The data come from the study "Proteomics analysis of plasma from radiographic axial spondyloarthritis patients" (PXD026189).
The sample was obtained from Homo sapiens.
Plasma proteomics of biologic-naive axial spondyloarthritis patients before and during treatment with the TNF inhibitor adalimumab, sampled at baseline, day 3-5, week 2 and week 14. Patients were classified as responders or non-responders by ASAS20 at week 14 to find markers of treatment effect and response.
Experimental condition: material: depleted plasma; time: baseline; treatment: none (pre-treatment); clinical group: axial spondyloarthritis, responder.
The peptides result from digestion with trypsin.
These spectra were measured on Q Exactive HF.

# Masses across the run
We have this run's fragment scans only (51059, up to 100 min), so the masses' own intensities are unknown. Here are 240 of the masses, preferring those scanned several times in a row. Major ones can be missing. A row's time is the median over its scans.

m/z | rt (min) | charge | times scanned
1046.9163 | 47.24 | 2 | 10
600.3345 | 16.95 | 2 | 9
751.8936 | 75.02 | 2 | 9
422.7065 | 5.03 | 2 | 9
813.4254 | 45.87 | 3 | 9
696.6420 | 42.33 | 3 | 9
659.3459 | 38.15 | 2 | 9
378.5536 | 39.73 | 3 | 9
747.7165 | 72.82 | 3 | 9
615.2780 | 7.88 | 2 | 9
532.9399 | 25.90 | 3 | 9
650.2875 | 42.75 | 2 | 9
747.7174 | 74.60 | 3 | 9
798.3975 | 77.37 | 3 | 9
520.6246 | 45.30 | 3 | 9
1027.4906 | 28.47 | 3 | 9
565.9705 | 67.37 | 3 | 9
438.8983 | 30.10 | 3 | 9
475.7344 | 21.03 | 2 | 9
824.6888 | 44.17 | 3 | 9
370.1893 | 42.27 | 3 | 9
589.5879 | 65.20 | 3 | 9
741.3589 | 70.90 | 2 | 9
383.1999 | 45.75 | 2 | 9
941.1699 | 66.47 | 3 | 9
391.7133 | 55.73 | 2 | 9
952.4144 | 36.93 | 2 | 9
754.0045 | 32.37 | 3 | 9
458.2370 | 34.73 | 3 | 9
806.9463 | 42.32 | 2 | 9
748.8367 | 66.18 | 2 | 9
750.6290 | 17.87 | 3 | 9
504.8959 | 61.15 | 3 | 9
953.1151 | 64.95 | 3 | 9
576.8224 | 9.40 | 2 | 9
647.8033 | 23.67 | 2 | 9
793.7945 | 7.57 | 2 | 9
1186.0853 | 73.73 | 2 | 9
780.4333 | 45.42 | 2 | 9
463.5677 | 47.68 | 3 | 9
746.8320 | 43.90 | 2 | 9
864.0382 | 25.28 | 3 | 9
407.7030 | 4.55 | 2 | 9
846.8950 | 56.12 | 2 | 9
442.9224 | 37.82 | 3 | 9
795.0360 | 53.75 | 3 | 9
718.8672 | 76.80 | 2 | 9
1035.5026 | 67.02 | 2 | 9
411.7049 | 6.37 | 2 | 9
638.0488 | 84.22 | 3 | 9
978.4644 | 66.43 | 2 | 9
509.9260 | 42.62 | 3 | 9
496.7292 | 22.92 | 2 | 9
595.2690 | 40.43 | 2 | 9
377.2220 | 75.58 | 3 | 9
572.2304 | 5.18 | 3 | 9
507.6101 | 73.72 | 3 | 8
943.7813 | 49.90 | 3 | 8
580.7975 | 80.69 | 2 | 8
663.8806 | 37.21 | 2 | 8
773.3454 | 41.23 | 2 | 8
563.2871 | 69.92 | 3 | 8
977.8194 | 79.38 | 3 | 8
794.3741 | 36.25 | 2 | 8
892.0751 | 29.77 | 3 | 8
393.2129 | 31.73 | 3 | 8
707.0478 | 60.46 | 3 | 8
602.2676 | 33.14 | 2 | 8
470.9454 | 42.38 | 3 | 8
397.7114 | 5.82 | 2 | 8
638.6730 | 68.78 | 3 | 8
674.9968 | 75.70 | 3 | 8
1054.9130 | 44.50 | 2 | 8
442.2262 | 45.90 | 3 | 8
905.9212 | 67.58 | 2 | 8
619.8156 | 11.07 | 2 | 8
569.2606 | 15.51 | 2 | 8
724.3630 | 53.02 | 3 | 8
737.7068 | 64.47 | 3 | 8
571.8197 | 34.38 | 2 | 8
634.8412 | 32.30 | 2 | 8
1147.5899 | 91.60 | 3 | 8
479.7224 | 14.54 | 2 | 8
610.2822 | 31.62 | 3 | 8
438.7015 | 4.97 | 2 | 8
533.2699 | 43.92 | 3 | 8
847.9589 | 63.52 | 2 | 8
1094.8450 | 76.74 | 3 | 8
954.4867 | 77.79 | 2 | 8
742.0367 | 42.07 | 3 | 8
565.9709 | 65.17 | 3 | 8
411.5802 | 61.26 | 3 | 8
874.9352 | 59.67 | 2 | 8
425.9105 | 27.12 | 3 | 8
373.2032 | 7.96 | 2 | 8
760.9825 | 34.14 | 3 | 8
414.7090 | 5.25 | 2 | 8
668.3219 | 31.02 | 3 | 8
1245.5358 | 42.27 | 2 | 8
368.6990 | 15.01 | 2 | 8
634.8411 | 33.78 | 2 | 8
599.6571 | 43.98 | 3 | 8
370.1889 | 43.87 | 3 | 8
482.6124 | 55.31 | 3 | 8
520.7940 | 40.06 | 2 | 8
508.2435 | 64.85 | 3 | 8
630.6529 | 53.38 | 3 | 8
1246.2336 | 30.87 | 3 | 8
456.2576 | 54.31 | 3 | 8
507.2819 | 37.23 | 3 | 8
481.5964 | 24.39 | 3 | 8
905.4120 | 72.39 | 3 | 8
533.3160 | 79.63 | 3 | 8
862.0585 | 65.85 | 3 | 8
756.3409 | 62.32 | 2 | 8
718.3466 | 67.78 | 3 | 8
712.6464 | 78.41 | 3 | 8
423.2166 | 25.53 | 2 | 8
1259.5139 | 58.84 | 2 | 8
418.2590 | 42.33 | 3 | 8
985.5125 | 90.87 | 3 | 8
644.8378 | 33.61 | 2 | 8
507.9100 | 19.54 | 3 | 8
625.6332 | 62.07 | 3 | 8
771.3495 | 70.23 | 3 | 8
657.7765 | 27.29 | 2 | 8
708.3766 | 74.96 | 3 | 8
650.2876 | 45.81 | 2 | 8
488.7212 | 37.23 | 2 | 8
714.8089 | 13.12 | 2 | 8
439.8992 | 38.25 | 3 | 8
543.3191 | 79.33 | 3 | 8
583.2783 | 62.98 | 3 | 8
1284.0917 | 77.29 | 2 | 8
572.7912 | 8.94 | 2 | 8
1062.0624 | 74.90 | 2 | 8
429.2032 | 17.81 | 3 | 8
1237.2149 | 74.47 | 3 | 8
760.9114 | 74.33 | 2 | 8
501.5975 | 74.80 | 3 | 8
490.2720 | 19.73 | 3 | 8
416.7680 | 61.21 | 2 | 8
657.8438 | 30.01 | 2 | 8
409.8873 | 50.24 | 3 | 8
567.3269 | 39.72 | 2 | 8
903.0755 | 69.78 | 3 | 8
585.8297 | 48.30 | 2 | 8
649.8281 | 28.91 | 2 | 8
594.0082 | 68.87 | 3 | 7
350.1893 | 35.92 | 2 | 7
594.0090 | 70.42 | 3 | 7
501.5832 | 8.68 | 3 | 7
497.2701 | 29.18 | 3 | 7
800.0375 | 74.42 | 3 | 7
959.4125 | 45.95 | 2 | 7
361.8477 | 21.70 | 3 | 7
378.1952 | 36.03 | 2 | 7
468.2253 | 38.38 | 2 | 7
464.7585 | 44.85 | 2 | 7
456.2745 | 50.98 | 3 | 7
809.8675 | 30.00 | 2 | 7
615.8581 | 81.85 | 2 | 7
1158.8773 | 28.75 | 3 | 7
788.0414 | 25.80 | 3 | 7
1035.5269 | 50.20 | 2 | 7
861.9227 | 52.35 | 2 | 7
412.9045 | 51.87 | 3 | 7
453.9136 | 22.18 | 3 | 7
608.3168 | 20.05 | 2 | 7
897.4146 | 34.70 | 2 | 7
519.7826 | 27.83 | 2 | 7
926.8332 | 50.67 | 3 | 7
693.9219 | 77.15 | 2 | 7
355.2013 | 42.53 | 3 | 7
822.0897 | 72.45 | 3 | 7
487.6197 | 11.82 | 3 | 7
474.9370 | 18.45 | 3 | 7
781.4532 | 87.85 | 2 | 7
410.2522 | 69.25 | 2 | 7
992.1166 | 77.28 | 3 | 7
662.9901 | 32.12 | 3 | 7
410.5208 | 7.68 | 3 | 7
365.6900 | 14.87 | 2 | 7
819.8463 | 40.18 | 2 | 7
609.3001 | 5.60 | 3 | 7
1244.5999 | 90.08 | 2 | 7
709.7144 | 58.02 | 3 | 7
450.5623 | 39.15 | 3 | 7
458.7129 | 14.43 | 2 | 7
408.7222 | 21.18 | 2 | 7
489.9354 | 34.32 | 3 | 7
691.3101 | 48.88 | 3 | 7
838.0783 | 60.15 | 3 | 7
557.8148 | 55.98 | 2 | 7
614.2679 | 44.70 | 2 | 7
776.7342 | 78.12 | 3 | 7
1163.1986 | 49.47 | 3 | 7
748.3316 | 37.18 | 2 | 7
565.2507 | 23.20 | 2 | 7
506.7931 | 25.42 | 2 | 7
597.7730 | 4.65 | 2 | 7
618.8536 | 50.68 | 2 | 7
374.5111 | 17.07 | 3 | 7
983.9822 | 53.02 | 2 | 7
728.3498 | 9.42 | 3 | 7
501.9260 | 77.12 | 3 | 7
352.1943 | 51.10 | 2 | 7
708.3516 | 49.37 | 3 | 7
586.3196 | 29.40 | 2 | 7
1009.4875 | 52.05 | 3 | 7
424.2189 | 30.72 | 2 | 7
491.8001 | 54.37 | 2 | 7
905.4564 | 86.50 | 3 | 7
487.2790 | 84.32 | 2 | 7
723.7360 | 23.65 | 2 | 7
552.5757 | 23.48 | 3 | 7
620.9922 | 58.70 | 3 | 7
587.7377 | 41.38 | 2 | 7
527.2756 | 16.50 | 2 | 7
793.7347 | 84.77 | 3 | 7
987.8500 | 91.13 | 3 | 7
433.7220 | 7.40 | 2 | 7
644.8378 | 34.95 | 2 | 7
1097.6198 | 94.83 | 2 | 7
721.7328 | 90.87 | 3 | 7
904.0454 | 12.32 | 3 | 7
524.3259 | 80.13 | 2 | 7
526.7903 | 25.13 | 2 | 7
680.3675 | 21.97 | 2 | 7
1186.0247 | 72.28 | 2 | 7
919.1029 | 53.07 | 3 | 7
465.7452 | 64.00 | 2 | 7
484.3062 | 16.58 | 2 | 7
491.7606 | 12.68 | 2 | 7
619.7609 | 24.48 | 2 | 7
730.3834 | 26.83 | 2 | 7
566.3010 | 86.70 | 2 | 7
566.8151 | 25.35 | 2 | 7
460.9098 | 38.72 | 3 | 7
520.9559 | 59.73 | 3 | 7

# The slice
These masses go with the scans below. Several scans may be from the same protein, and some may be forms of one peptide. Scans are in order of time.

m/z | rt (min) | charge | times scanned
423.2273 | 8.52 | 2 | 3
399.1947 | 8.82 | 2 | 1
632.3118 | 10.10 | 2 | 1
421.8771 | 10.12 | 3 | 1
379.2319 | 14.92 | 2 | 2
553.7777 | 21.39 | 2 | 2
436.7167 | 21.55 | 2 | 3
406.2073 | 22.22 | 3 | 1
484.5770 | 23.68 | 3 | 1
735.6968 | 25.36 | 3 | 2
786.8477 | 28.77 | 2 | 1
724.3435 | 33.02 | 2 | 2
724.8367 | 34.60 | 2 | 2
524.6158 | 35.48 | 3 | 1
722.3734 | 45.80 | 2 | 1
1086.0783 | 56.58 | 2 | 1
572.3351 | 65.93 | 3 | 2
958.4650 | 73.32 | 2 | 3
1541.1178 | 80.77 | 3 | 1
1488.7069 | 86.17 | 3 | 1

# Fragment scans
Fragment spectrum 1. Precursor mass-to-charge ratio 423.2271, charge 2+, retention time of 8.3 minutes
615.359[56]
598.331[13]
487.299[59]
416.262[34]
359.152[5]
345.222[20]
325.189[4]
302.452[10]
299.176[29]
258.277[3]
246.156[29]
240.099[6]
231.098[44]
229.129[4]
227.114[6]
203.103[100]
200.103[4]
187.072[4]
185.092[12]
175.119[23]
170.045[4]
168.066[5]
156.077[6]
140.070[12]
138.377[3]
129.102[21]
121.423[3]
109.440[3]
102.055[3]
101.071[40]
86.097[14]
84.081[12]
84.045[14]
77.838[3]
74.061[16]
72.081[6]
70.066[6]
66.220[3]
Assignments: y1 +R at 175.119; y2 +A at 246.156; y3 +V at 345.222; y4 +A at 416.262; y5 +A at 487.299; y6 +Q at 615.359; b2 +TE at 231.098; b3 +Q at 359.152; y2-17 at 229.129; y6-17 at 598.331; a1 at 74.061; a2 at 203.103; internal QA at 200.103; immonium V at 72.081; immonium E-18 at 84.045; immonium Q at 101.071; immonium E at 102.055
Top hit: TEQAAVAR
Probability correct: 0.99
Alternative assignments: n/a

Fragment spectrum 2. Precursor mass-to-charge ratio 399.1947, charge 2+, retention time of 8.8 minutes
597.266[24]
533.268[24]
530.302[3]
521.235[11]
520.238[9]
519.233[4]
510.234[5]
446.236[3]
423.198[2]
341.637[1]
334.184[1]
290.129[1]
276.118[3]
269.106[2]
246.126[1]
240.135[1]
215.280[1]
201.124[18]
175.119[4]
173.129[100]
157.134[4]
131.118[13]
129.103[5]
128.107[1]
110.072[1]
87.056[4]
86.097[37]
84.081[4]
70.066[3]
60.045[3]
Assignments: y1 +R at 175.119; y3 +M(+15.99)T at 423.198; y4 +S at 510.234; y5 +S at 597.266; b2 +SL at 201.124; y4-64 at 446.236; y5-64 at 533.268; y5-18(2+) at 290.129; a1 at 60.045; a2 at 173.129; immonium L/I at 86.097
Top hit: SLSSM(+15.99)TR
Probability correct: 0.95
Alternative assignments: n/a

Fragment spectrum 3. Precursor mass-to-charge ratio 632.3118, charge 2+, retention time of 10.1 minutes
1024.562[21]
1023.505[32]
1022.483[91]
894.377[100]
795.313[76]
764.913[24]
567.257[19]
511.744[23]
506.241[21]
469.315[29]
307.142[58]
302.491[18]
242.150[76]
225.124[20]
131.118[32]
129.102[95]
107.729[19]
Assignments: y2 +C(+57.02)K at 307.142; y5 +GAA at 506.241; y7 +C(+57.02)E at 795.313; y8 +V at 894.377; y9 +K at 1022.483; y9(2+) at 511.744; b2 +IQ at 242.150; b4 +KV at 469.315; y1-18 at 129.102; y10-17(2+) at 567.257; b2-17 at 225.124
Top hit: IQKVC(+57.02)EGAAC(+57.02)K
Probability correct: 0.99
Alternative assignments: n/a

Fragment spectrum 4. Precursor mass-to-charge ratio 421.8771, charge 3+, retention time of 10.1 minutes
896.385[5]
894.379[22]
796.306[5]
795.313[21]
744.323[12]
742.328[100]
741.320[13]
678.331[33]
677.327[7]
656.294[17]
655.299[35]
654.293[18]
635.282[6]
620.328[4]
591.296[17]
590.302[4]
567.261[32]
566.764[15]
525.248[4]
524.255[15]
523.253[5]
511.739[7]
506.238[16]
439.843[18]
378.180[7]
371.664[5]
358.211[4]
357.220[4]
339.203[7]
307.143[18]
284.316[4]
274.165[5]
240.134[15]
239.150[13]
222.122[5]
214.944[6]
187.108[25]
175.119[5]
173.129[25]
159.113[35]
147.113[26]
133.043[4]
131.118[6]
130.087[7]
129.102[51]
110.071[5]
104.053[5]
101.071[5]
The same neutral mass as scan 3, in a different charge state and at about the same time. Shared peaks include that scan's y2, y5, y7, y8 and y9(2+).
Assignments: y1 +K at 147.113; y2 +C(+57.02) at 307.143; y3 +A at 378.180; y5 +GA at 506.238; y6 +E at 635.282; y7 +C(+57.02) at 795.313; y8 +V at 894.379; y9(2+) +K at 511.739; y1-18 at 129.102; y1-17 at 130.087; y10-18(2+) at 566.764; y10-17(2+) at 567.261; immonium Q at 101.071; immonium C(cam) at 133.043
Top hit: IQKVC(+57.02)EGAAC(+57.02)K
Probability correct: 0.99
Alternative assignments: n/a

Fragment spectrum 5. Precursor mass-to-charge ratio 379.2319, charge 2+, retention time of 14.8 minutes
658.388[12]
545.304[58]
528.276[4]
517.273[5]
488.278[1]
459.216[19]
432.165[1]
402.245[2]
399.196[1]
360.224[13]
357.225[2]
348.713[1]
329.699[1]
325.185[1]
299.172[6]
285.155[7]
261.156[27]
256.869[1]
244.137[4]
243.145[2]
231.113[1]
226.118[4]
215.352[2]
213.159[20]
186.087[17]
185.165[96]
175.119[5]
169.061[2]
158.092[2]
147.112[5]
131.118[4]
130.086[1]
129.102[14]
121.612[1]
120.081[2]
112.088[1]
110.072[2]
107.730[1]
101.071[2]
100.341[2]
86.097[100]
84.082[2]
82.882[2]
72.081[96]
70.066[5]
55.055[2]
Assignments: y1 +K at 147.112; y2 +N at 261.156; y3 +V at 360.224; y4 +Q at 488.278; y5 +G at 545.304; y6 +L at 658.388; y6(2+) at 329.699; b2 +VL at 213.159; y1-18 at 129.102; y1-17 at 130.086; y2-18 at 243.145; y5-17 at 528.276; a2 at 185.165; internal GQ-28 at 158.092; internal GQ at 186.087; internal GQV at 285.155; internal LGQ at 299.172; internal GQVN at 399.196; immonium V at 72.081; immonium K-17 at 84.082; immonium L/I at 86.097; immonium Q at 101.071
Top hit: VLGQVNK
Probability correct: 0.99
Alternative assignments: n/a

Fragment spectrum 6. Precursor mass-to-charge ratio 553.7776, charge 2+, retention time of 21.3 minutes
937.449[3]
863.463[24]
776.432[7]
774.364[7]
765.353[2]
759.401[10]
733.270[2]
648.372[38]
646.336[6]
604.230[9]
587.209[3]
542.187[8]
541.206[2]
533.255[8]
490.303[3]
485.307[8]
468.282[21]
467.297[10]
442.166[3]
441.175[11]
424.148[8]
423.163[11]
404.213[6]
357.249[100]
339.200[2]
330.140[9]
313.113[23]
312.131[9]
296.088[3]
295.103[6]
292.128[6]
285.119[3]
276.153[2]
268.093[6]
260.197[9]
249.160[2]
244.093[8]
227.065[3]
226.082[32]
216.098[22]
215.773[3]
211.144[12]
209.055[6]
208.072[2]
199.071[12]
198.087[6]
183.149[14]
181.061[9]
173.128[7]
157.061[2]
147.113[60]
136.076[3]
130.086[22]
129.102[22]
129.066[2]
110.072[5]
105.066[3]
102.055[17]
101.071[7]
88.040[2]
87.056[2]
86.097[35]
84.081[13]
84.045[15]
Assignments: y1 +K at 147.113; y2 +I at 260.197; y3 +P at 357.249; y4 +Q at 485.307; y5 +Y at 648.372; y6 +Q at 776.432; y7 +S at 863.463; b2 +EN at 244.093; y1-18 at 129.102; y1-17 at 130.086; y4-18 at 467.297; y4-17 at 468.282; y6-17 at 759.401; b2-18 at 226.082; b2-17 at 227.065; b3-18 at 313.113; b4-18 at 441.175; b5-18 at 604.230; a1 at 102.055; a2 at 216.098; internal PI-28 at 183.149; internal PI at 211.144; internal QY at 292.128; internal NSQ-18 at 312.131; internal NSQ at 330.140; internal QPI at 339.200; immonium E-18 at 84.045; immonium K-17 at 84.081; immonium L/I at 86.097; immonium N at 87.056; immonium Q at 101.071; immonium Y at 136.076
Top hit: ENSQYQPIK
Probability correct: 0.99
Alternative assignments: n/a

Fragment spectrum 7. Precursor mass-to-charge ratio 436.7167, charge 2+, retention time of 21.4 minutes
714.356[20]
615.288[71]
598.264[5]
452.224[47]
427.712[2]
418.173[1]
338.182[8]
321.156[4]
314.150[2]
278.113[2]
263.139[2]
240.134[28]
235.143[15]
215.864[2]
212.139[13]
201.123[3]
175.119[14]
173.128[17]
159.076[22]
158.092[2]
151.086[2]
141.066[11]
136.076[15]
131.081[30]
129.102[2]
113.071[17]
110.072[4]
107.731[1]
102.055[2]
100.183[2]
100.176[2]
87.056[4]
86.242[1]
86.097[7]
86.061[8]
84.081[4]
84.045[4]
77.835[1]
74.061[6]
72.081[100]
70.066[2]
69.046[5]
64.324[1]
Assignments: y1 +R at 175.119; y2 +Y at 338.182; y3 +N at 452.224; y4 +Y at 615.288; y5 +V at 714.356; b2 +GT at 159.076; y1-17 at 158.092; y2-17 at 321.156; y4-17 at 598.264; b2-18 at 141.066; b3-18 at 240.134; a2 at 131.081; precursor-18(2+) at 427.712; internal TV-28 at 173.128; internal TV at 201.123; internal VY-28 at 235.143; internal VY at 263.139; internal YN at 278.113; immonium V at 72.081; immonium T at 74.061; immonium N at 87.056; immonium Y at 136.076
Top hit: GTVYNYR
Probability correct: 0.99
Alternative assignments: n/a

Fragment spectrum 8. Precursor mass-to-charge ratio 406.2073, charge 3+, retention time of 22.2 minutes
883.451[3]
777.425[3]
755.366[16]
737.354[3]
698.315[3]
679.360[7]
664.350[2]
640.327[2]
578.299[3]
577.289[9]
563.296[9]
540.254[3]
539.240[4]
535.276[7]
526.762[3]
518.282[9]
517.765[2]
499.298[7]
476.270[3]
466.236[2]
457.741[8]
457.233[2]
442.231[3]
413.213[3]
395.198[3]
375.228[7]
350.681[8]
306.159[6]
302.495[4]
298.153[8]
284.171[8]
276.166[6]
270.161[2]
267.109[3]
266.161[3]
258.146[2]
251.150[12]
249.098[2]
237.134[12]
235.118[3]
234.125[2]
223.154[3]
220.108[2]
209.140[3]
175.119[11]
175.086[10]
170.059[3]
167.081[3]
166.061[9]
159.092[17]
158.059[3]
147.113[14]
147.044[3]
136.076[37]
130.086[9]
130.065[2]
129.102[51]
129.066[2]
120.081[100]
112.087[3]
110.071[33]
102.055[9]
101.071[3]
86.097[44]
Assignments: y1 +K at 147.113; y2 +H at 284.171; y3 +Q(+0.98) at 413.213; y6 +DNL at 755.366; y7 +K at 883.451; y7(2+) at 442.231; y8(2+) +W at 535.276; y1-18 at 129.102; y1-17 at 130.086; y2-18 at 266.161; y6-18 at 737.354; y8-17(2+) at 526.762; a2 at 306.159; internal Q(+0.98)H at 267.109; immonium L/I at 86.097; immonium H at 110.071; immonium F at 120.081; immonium W at 159.092
Top hit: FWKDNLQ(+0.98)HK
Probability correct: 0.85
Alternative assignments: other - 0.15

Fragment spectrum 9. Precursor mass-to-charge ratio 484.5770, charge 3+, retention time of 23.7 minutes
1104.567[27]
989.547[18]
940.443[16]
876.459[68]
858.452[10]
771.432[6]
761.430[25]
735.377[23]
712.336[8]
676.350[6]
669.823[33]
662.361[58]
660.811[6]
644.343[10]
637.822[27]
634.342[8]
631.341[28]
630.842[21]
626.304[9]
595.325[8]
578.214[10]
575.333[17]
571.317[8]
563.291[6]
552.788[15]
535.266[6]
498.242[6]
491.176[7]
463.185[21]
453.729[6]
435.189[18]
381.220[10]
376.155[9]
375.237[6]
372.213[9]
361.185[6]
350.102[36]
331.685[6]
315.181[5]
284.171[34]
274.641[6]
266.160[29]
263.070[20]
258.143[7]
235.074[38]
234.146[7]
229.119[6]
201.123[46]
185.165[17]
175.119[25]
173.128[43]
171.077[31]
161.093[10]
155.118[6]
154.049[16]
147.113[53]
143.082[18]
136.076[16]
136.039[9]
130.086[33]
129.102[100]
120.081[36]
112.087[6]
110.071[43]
Assignments: y1 +K at 147.113; y2 +H at 284.171; y4 +YK at 575.333; y5 +S at 662.361; y5(2+) at 331.685; y6 +V at 761.430; y6(2+) at 381.220; y7 +D at 876.459; y8 +I at 989.547; y9 +D at 1104.567; y9(2+) at 552.788; y10(2+) +M(+15.99) at 626.304; y11(2+) +S at 669.823; b2 +LS at 201.123; b4 +M(+15.99)D at 463.185; y1-18 at 129.102; y1-17 at 130.086; y2-18 at 266.160; y6-18(2+) at 372.213; y7-18 at 858.452; y11-64(2+) at 637.822; y11-18(2+) at 660.811; a2 at 173.128; a4 at 435.189; internal DI at 229.119; internal SM(+15.99) at 235.074; internal M(+15.99)D at 263.070; internal SM(+15.99)D at 350.102; internal M(+15.99)DI at 376.155; immonium H at 110.071; immonium Y at 136.076
Top hit: LSM(+15.99)DIDVSYKHK
Probability correct: 0.99
Alternative assignments: n/a

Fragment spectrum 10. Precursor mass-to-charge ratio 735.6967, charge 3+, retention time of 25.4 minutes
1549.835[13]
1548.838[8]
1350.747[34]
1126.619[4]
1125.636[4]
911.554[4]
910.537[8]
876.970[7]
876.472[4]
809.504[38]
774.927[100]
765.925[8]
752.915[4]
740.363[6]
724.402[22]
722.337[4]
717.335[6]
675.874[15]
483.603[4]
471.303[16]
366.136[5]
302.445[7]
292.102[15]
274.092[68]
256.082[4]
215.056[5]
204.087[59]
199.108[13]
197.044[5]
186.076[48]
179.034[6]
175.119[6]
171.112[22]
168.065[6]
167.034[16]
Assignments: y1 +R at 175.119; y4 +PAK at 471.303; y8 at 809.504; y9 +T at 910.537; y11 +SQ at 1125.636; y13 +PQ at 1350.747; y13(2+) at 675.874; y14(2+) +P at 724.402; b2 +TP at 199.108; b7 at 740.363; b7-18 at 722.337; a2 at 171.112; oxonium HexNAc-2H2O at 168.065; oxonium HexNAc-H2O at 186.076; oxonium HexNAc at 204.087; oxonium NeuAc-H2O at 274.092; oxonium NeuAc at 292.102; oxonium HexHexNAc at 366.136; Y0(2+) at 774.927; Y1(2+) at 876.472; Y0 at 1548.838; Y1(2+)+i at 876.970; Y0+i at 1549.835
Top hit: TPPQSQTPGALPAKR and O-linked sugar of composition HexNAc1Hex1NeuAc1 (+656.228 Da), position not fixed by the fragments
Probability correct: 0.90
Alternative assignments: n/a

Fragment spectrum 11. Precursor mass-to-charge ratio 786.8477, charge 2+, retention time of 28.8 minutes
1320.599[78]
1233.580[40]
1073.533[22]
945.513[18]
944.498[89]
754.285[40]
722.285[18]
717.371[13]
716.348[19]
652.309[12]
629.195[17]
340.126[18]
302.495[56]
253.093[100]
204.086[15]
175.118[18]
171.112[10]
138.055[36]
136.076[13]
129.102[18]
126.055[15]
Assignments: y1 +R at 175.118; y8 at 944.498; y9 +E at 1073.533; y10 +C(+57.02) at 1233.580; y11 +S at 1320.599; b2 +N(+0.98)H at 253.093; b3 +S at 340.126; b5 +C(+57.02)E at 629.195; internal AV at 171.112
Top hit: N(+0.98)HSC(+57.02)EPC(+57.02)QTLAVR
Probability correct: 0.90
Alternative assignments: n/a

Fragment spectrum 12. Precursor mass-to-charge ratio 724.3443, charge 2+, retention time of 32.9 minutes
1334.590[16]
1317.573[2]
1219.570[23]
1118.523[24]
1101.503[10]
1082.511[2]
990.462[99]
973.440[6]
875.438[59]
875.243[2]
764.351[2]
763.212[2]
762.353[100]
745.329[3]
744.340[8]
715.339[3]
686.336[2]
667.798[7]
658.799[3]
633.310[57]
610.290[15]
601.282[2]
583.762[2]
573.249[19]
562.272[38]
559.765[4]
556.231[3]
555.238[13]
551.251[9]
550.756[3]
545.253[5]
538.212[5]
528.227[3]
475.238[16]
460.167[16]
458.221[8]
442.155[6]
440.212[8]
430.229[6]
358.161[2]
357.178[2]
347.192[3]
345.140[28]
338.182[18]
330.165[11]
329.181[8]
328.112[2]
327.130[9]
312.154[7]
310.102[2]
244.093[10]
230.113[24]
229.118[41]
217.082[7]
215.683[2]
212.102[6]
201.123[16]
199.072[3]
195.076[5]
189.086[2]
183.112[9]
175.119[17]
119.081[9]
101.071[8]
Assignments: y1 +R at 175.119; y2 +Y at 338.182; y3 +H at 475.238; y4 +S at 562.272; y5 +A at 633.310; y6 +E at 762.353; y7 +I at 875.438; y8 +D at 990.462; y9 +Q at 1118.523; y9(2+) at 559.765; y10 +T at 1219.570; y10(2+) at 610.290; y11 +D at 1334.590; y11(2+) at 667.798; b2 +ID at 229.118; b3 +T at 330.165; b4 +Q at 458.221; b5 +D at 573.249; b6 +I at 686.336; b9 +EAS at 973.440; y4-17 at 545.253; y6-18 at 744.340; y6-17 at 745.329; y9-17 at 1101.503; y9-18(2+) at 550.756; y9-17(2+) at 551.251; y10-18(2+) at 601.282; y11-17 at 1317.573; y11-18(2+) at 658.799; b3-18 at 312.154; b4-18 at 440.212; b5-18 at 555.238; b5-17 at 556.231; a2 at 201.123; a4 at 430.229; precursor-18(2+) at 715.339; internal DT-28 at 189.086; internal DT-18 at 199.072; internal TQ-18 at 212.102; internal DT at 217.082; internal TQ at 230.113; internal QD at 244.093; internal DTQ-18 at 327.130; internal DTQ at 345.140; internal QDI at 357.178; internal DIE at 358.161; internal DTQD at 460.167; immonium Q at 101.071
Top hit: IDTQDIEASHYR
Probability correct: 0.99
Alternative assignments: n/a

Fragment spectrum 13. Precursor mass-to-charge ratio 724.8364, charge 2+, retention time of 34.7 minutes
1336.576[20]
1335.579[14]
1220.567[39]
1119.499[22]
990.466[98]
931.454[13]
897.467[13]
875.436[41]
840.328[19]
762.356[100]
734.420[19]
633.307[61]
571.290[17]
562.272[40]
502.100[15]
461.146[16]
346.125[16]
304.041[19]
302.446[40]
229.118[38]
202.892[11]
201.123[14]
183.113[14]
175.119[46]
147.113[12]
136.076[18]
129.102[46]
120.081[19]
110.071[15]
Relative to scan 12, this peptide measures about 0.98 Da heavier. Recurring here: scan 12's b2, y1, y4, y5, y6, y7 and y8. Shifted by that mass: that scan's y9 to 1119.499, y10 to 1220.567, y11 to 1335.579.
Assignments: y1 +R at 175.119; y4 +SHY at 562.272; y5 +A at 633.307; y6 +E at 762.356; y7 +I at 875.436; y8 +D at 990.466; y9 +Q(+0.98) at 1119.499; y10 +T at 1220.567; y11 +D at 1335.579; b2 +ID at 229.118; a2 at 201.123; internal DTQ(+0.98) at 346.125; immonium H at 110.071; immonium Y at 136.076; y11+i at 1336.576
Top hit: IDTQ(+0.98)DIEASHYR
Probability correct: 0.99
Alternative assignments: n/a

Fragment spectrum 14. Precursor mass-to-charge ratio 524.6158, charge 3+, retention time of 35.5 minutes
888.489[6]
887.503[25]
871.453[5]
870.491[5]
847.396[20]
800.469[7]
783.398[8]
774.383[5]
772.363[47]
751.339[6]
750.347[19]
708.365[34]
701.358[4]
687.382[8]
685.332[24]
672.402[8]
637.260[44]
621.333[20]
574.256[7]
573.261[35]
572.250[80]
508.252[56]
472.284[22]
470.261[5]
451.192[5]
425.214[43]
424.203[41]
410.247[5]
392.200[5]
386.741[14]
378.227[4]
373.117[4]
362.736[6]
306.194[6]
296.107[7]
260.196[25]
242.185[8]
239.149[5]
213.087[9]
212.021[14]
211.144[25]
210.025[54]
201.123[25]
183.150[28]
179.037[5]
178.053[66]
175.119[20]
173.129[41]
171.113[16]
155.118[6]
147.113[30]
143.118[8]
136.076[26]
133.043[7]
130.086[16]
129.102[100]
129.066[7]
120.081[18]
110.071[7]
Assignments: y1 +R at 175.119; y3 +SY at 425.214; y4 +M(+15.99) at 572.250; y5 +I at 685.332; y6 +S at 772.363; b2 +KL at 242.185; b6 at 687.382; b7 +L at 800.469; b8 +S at 887.503; y4-64 at 508.252; y5-64 at 621.333; y6-64 at 708.365; immonium Y at 136.076
Top hit: KLKEGMLSIM(+15.99)SYR
Probability correct: 0.99
Alternative assignments: n/a

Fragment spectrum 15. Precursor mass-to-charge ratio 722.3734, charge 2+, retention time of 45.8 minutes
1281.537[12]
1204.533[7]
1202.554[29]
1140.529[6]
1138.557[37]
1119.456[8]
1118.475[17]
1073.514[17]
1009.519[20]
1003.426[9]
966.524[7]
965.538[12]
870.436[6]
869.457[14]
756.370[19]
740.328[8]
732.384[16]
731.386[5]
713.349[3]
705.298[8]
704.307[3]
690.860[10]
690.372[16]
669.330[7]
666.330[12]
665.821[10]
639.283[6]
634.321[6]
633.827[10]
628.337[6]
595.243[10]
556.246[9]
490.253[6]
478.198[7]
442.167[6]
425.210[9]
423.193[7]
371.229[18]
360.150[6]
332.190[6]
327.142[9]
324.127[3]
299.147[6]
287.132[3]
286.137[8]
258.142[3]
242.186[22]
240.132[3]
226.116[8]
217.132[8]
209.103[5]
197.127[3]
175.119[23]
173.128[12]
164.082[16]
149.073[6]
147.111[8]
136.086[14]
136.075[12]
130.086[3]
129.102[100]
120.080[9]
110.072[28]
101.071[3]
Assignments: y1 +R at 175.119; y3 +SY at 425.210; y4 +M at 556.246; y5 +I at 669.330; y6 +S at 756.370; y7 +L at 869.457; y9 +GM(+15.99) at 1073.514; y10 +E at 1202.554; y11(2+) +K at 665.821; b2 +LK at 242.186; b3 +E at 371.229; y9-64 at 1009.519; y10-64 at 1138.557; y11-64(2+) at 633.827; precursor-64(2+) at 690.372; immonium Y at 136.075
Top hit: LKEGM(+15.99)LSIMSYR
Probability correct: 0.99
Alternative assignments: n/a

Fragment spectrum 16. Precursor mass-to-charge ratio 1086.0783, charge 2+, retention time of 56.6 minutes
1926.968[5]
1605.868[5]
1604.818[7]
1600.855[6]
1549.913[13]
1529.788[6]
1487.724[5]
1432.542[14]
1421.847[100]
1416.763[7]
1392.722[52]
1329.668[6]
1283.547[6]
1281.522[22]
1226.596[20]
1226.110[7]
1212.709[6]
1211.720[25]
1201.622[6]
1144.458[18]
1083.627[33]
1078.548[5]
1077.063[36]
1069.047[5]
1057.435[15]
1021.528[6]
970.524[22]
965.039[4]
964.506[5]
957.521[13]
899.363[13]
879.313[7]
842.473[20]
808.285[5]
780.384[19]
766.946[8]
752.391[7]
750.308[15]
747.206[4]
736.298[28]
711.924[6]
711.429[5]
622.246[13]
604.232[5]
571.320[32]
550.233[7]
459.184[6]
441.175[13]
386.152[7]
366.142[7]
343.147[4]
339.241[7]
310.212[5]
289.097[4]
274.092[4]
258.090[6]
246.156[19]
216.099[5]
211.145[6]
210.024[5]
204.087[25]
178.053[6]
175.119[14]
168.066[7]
Against scan 6, the neutral mass is about 1064.60 Da heavier. Shifted by that mass: that scan's y1 to 1211.720 (y11 here), y3 to 1421.847 (y13 here), y4 to 1549.913 (y14 here).
Assignments: y1 +R at 175.119; y2 +A at 246.156; y5 +PVE at 571.320; y8 +GTL at 842.473; y9 +Q at 970.524; y10 +L at 1083.627; y11 +K at 1211.720; y13 +PI at 1421.847; y13(2+) at 711.429; y14 +Q at 1549.913; b4 at 459.184; b5 +Y at 622.246; b6 +Q at 750.308; b10 at 1201.622; b11 +Q at 1329.668; b14 +GTL at 1600.855; y14-17(2+) at 766.946; b4-18 at 441.175; b5-18 at 604.232; a2 at 216.099; precursor-18(2+) at 1077.063; internal PI at 211.145; internal LPV at 310.212; internal PIK at 339.241; y13(2+)+i at 711.924
Top hit: ENSQYQPIKLQGTLPVEAR
Probability correct: 0.99
Alternative assignments: n/a

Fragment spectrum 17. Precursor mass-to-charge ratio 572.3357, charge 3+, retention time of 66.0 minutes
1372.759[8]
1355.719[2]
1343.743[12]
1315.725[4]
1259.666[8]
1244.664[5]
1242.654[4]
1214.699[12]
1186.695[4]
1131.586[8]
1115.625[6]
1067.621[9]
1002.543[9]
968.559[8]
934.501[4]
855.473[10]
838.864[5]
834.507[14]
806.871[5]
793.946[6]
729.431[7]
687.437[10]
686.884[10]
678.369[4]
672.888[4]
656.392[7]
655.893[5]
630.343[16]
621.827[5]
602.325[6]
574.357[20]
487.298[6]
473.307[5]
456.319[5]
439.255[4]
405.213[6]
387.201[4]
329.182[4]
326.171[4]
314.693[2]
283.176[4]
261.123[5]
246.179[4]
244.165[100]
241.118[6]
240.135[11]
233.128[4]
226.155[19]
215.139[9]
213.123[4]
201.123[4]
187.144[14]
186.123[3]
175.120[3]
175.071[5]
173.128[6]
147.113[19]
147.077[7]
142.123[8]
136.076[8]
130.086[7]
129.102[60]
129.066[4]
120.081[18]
Assignments: y1 +K at 147.113; y2 +P at 244.165; y4 +LV at 456.319; y11(2+) at 655.893; y12(2+) +F at 729.431; y13(2+) +E at 793.946; b3 +KEF at 405.213; b10 at 1259.666; b10(2+) at 630.343; b11 +L at 1372.759; b11(2+) at 686.884; y1-18 at 129.102; y1-17 at 130.086; y2-18 at 226.155; b2-18 at 240.135; b2-17 at 241.118; b3-18 at 387.201; b10-17 at 1242.654; b10-17(2+) at 621.827; b11-17 at 1355.719; b11-17(2+) at 678.369; internal PY-28 at 233.128; internal PY at 261.123; internal PLD at 326.171; internal IPLD at 439.255; immonium F at 120.081; immonium Y at 136.076; y11(2+)+i at 656.392
Top hit: KEFPYRIPLDLVPK
Probability correct: 0.99
Alternative assignments: n/a

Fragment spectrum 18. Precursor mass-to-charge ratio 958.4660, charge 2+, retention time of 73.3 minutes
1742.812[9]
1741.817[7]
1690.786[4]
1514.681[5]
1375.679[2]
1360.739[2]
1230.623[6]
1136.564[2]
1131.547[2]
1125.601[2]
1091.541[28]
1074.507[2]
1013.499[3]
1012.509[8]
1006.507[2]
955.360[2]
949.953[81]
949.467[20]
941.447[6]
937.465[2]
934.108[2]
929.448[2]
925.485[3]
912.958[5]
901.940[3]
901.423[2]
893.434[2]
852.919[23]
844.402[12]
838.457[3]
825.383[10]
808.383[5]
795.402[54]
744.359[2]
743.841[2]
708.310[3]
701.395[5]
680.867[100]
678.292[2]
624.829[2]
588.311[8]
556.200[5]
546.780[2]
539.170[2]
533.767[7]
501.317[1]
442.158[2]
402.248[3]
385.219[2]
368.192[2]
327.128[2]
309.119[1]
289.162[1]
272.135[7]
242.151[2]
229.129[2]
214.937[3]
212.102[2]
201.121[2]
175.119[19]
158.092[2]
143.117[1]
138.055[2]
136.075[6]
Assignments: y1 +R at 175.119; y2 +N at 289.162; y3 +L at 402.248; y4 +V at 501.317; y8 at 1091.541; y10 +IR at 1360.739; y10(2+) at 680.867; y12(2+) +ND at 795.402; y13(2+) +D at 852.919; b2 +NP at 212.102; b3 +D at 327.128; b5 +ND at 556.200; b7 +IR at 825.383; b11(2+) at 708.310; b12 +V at 1514.681; b14 +LN at 1741.817; y1-17 at 158.092; y2-17 at 272.135; y3-17 at 385.219; y8-17 at 1074.507; y9-17 at 1230.623; y13-17(2+) at 844.402; b3-18 at 309.119; b5-17 at 539.170; precursor-18(2+) at 949.467; precursor-17(2+) at 949.953; internal PDND at 442.158; b14+i at 1742.812
Top hit: NPDNDIRPWC(+57.02)FVLNR
Probability correct: 0.99
Alternative assignments: n/a

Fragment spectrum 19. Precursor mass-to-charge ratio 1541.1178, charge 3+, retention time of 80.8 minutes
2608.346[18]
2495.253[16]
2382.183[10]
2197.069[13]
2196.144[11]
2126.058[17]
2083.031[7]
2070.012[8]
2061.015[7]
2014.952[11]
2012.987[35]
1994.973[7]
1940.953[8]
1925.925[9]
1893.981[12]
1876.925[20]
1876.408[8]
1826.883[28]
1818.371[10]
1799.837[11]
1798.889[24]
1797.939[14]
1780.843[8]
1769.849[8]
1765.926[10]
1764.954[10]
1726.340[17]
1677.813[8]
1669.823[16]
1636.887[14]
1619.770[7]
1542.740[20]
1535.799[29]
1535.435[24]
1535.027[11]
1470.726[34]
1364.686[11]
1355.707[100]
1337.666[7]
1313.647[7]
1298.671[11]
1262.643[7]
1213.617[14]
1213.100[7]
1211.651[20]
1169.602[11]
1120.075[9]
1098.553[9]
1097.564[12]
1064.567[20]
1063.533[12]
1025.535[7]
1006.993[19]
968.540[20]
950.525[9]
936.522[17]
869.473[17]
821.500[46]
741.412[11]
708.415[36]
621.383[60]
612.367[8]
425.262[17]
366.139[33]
Assignments: y3 +IHR at 425.262; y5 +PV at 621.383; y6 +S at 708.415; y7 +L at 821.500; y8 +D at 936.522; y9 +Q at 1064.567; y10 +F at 1211.651; y11 +S at 1298.671; y12 +G at 1355.707; y13 +D at 1470.726; y15 +QA at 1669.823; y17 +QQ at 1925.925; y18 +S at 2012.987; y18(2+) at 1006.993; y19 +L at 2126.058; y19(2+) at 1063.533; y20(2+) +L at 1120.075; y21(2+) +W at 1213.100; y23(2+) +SN at 1313.647; y29(2+) at 1677.813; y30(2+) +P at 1726.340; y31(2+) +S at 1769.849; y33(2+) +GG at 1826.883; y34(2+) +V at 1876.408; b6 at 612.367; b7 +E at 741.412; b8 +Q at 869.473; b9 +V at 968.540; b12 +GGS at 1169.602; b16 at 1636.887; b17 +Q at 1764.954; b18 +E at 1893.981; b21 +TSN at 2196.144; b21(2+) at 1098.553; b22 +W at 2382.183; b23 +L at 2495.253; b24 +L at 2608.346; y16-17 at 1780.843; y18-18 at 1994.973; y33-17(2+) at 1818.371; b9-18 at 950.525; y34(2+)+i at 1876.925
Top hit: VLSLAQEQVGGSPEKLQETSNWLLSQQQADGSFQDLSPVIHR picked at isotope +1
Probability correct: 0.90
Alternative assignments: n/a

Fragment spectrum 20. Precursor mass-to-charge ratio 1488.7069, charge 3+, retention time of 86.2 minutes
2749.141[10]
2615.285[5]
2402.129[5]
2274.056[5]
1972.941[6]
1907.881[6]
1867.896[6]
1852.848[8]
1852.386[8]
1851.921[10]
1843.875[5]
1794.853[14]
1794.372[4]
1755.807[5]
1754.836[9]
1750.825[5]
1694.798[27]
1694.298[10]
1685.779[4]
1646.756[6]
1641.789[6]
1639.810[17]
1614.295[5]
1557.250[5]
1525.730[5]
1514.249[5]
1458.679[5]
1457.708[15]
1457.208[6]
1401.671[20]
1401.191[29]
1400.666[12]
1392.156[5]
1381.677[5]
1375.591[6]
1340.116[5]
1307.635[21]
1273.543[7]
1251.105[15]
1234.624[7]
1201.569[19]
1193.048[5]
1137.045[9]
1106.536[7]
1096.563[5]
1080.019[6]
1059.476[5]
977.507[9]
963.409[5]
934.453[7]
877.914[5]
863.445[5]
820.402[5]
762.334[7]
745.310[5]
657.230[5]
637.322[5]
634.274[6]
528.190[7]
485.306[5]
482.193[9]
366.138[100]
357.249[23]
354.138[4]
Compared with scan 6, this peptide measures about 3357.56 Da heavier. Shared peaks include scan 6's y3, y4 and y7.
Assignments: y3 +PIK at 357.249; y4 +Q at 485.306; y7 +SQY at 863.445; y8 +N at 977.507; y9 +E at 1106.536; y10 +K at 1234.624; y11 +F at 1381.677; y13 +GS at 1525.730; y14 +N at 1639.810; y14(2+) at 820.402; y15 +D at 1754.836; y15(2+) at 877.914; y16 +L at 1867.896; y16(2+) at 934.453; y18(2+) +YQ at 1080.019; y19(2+) +N at 1137.045; y20 +E at 2402.129; y20(2+) at 1201.569; y21(2+) +V at 1251.105; y22(2+) +L at 1307.635; y23(2+) +W at 1400.666; y24(2+) +L at 1457.208; y26(2+) +SL at 1557.250; y28(2+) +C(+57.02)N(+0.98) at 1694.798; y30(2+) +SI at 1794.853; y31(2+) +N at 1851.921; y33(2+) +NQ at 1972.941; b5 at 634.274; b6 +Q at 762.334; b8 +NS at 963.409; y20-17(2+) at 1193.048; y23-17(2+) at 1392.156; y28-18(2+) at 1685.779; b6-17 at 745.310; b9-17 at 1059.476; b14-18 at 1646.756; y24(2+)+i at 1457.708
Top hit: YVEQNQNSIC(+57.02)N(+0.98)SLLWLVENYQLDNGSFKENSQYQPIK
Probability correct: 0.55
Alternative assignments: YVEQNQN(+0.98)SIC(+57.02)NSLLWLVENYQLDNGSFKENSQYQPIK - 0.15; YVEQNQNSIC(+57.02)NSLLWLVENYQLDNGSFKENSQYQPIK picked at isotope +1 - 0.10; other - 0.20

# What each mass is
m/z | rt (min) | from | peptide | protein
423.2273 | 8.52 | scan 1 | TEQAAVAR | F12
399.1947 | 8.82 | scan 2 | SLSSM(+15.99)TR | F12
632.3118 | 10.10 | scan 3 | IQKVC(+57.02)EGAAC(+57.02)K | C5
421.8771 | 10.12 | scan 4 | IQKVC(+57.02)EGAAC(+57.02)K | C5
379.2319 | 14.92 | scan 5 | VLGQVNK | C5
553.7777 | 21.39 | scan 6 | ENSQYQPIK | C5
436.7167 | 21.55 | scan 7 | GTVYNYR | C5
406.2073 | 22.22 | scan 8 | FWKDNLQ(+0.98)HK | C5
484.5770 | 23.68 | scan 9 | LSM(+15.99)DIDVSYKHK | C5
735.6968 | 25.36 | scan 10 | TPPQSQTPGALPAKR plus O-linked sugar of composition HexNAc1Hex1NeuAc1 (+656.228 Da), site not determined | F12
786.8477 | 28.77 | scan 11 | N(+0.98)HSC(+57.02)EPC(+57.02)QTLAVR | F12
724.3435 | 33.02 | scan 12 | IDTQDIEASHYR | C5
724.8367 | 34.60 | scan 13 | IDTQ(+0.98)DIEASHYR | C5
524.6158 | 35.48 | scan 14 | KLKEGMLSIM(+15.99)SYR | C5
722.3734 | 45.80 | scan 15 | LKEGM(+15.99)LSIMSYR | C5
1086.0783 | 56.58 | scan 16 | ENSQYQPIKLQGTLPVEAR | C5
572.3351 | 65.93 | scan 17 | KEFPYRIPLDLVPK | C5
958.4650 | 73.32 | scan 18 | NPDNDIRPWC(+57.02)FVLNR | F12
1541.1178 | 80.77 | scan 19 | VLSLAQEQVGGSPEKLQETSNWLLSQQQADGSFQDLSPVIHR picked at isotope +1 | -
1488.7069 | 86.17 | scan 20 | YVEQNQNSIC(+57.02)N(+0.98)SLLWLVENYQLDNGSFKENSQYQPIK (uncertain) | C5, if the peptide is right

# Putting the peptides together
- Scans 1, 2, 10, 11 and 18: 5 peptides of Coagulation factor XII (F12, P00748). These scans cover residues 153-160, 268-282, 331-345, 366-372 and 433-445 of its 615 residues.
- Scans 3, 4, 5, 6, 7, 8, 9, 12, 13, 14, 15, 16 and 17: 11 peptides of Complement C5 (C5, P01031). These scans cover residues 843-849, 957-970, 1048-1060, 1085-1091, 1120-1138, 1227-1235, 1309-1320, 1381-1392 and 1516-1526 of its 1676 residues. Scan 20 may belong here too.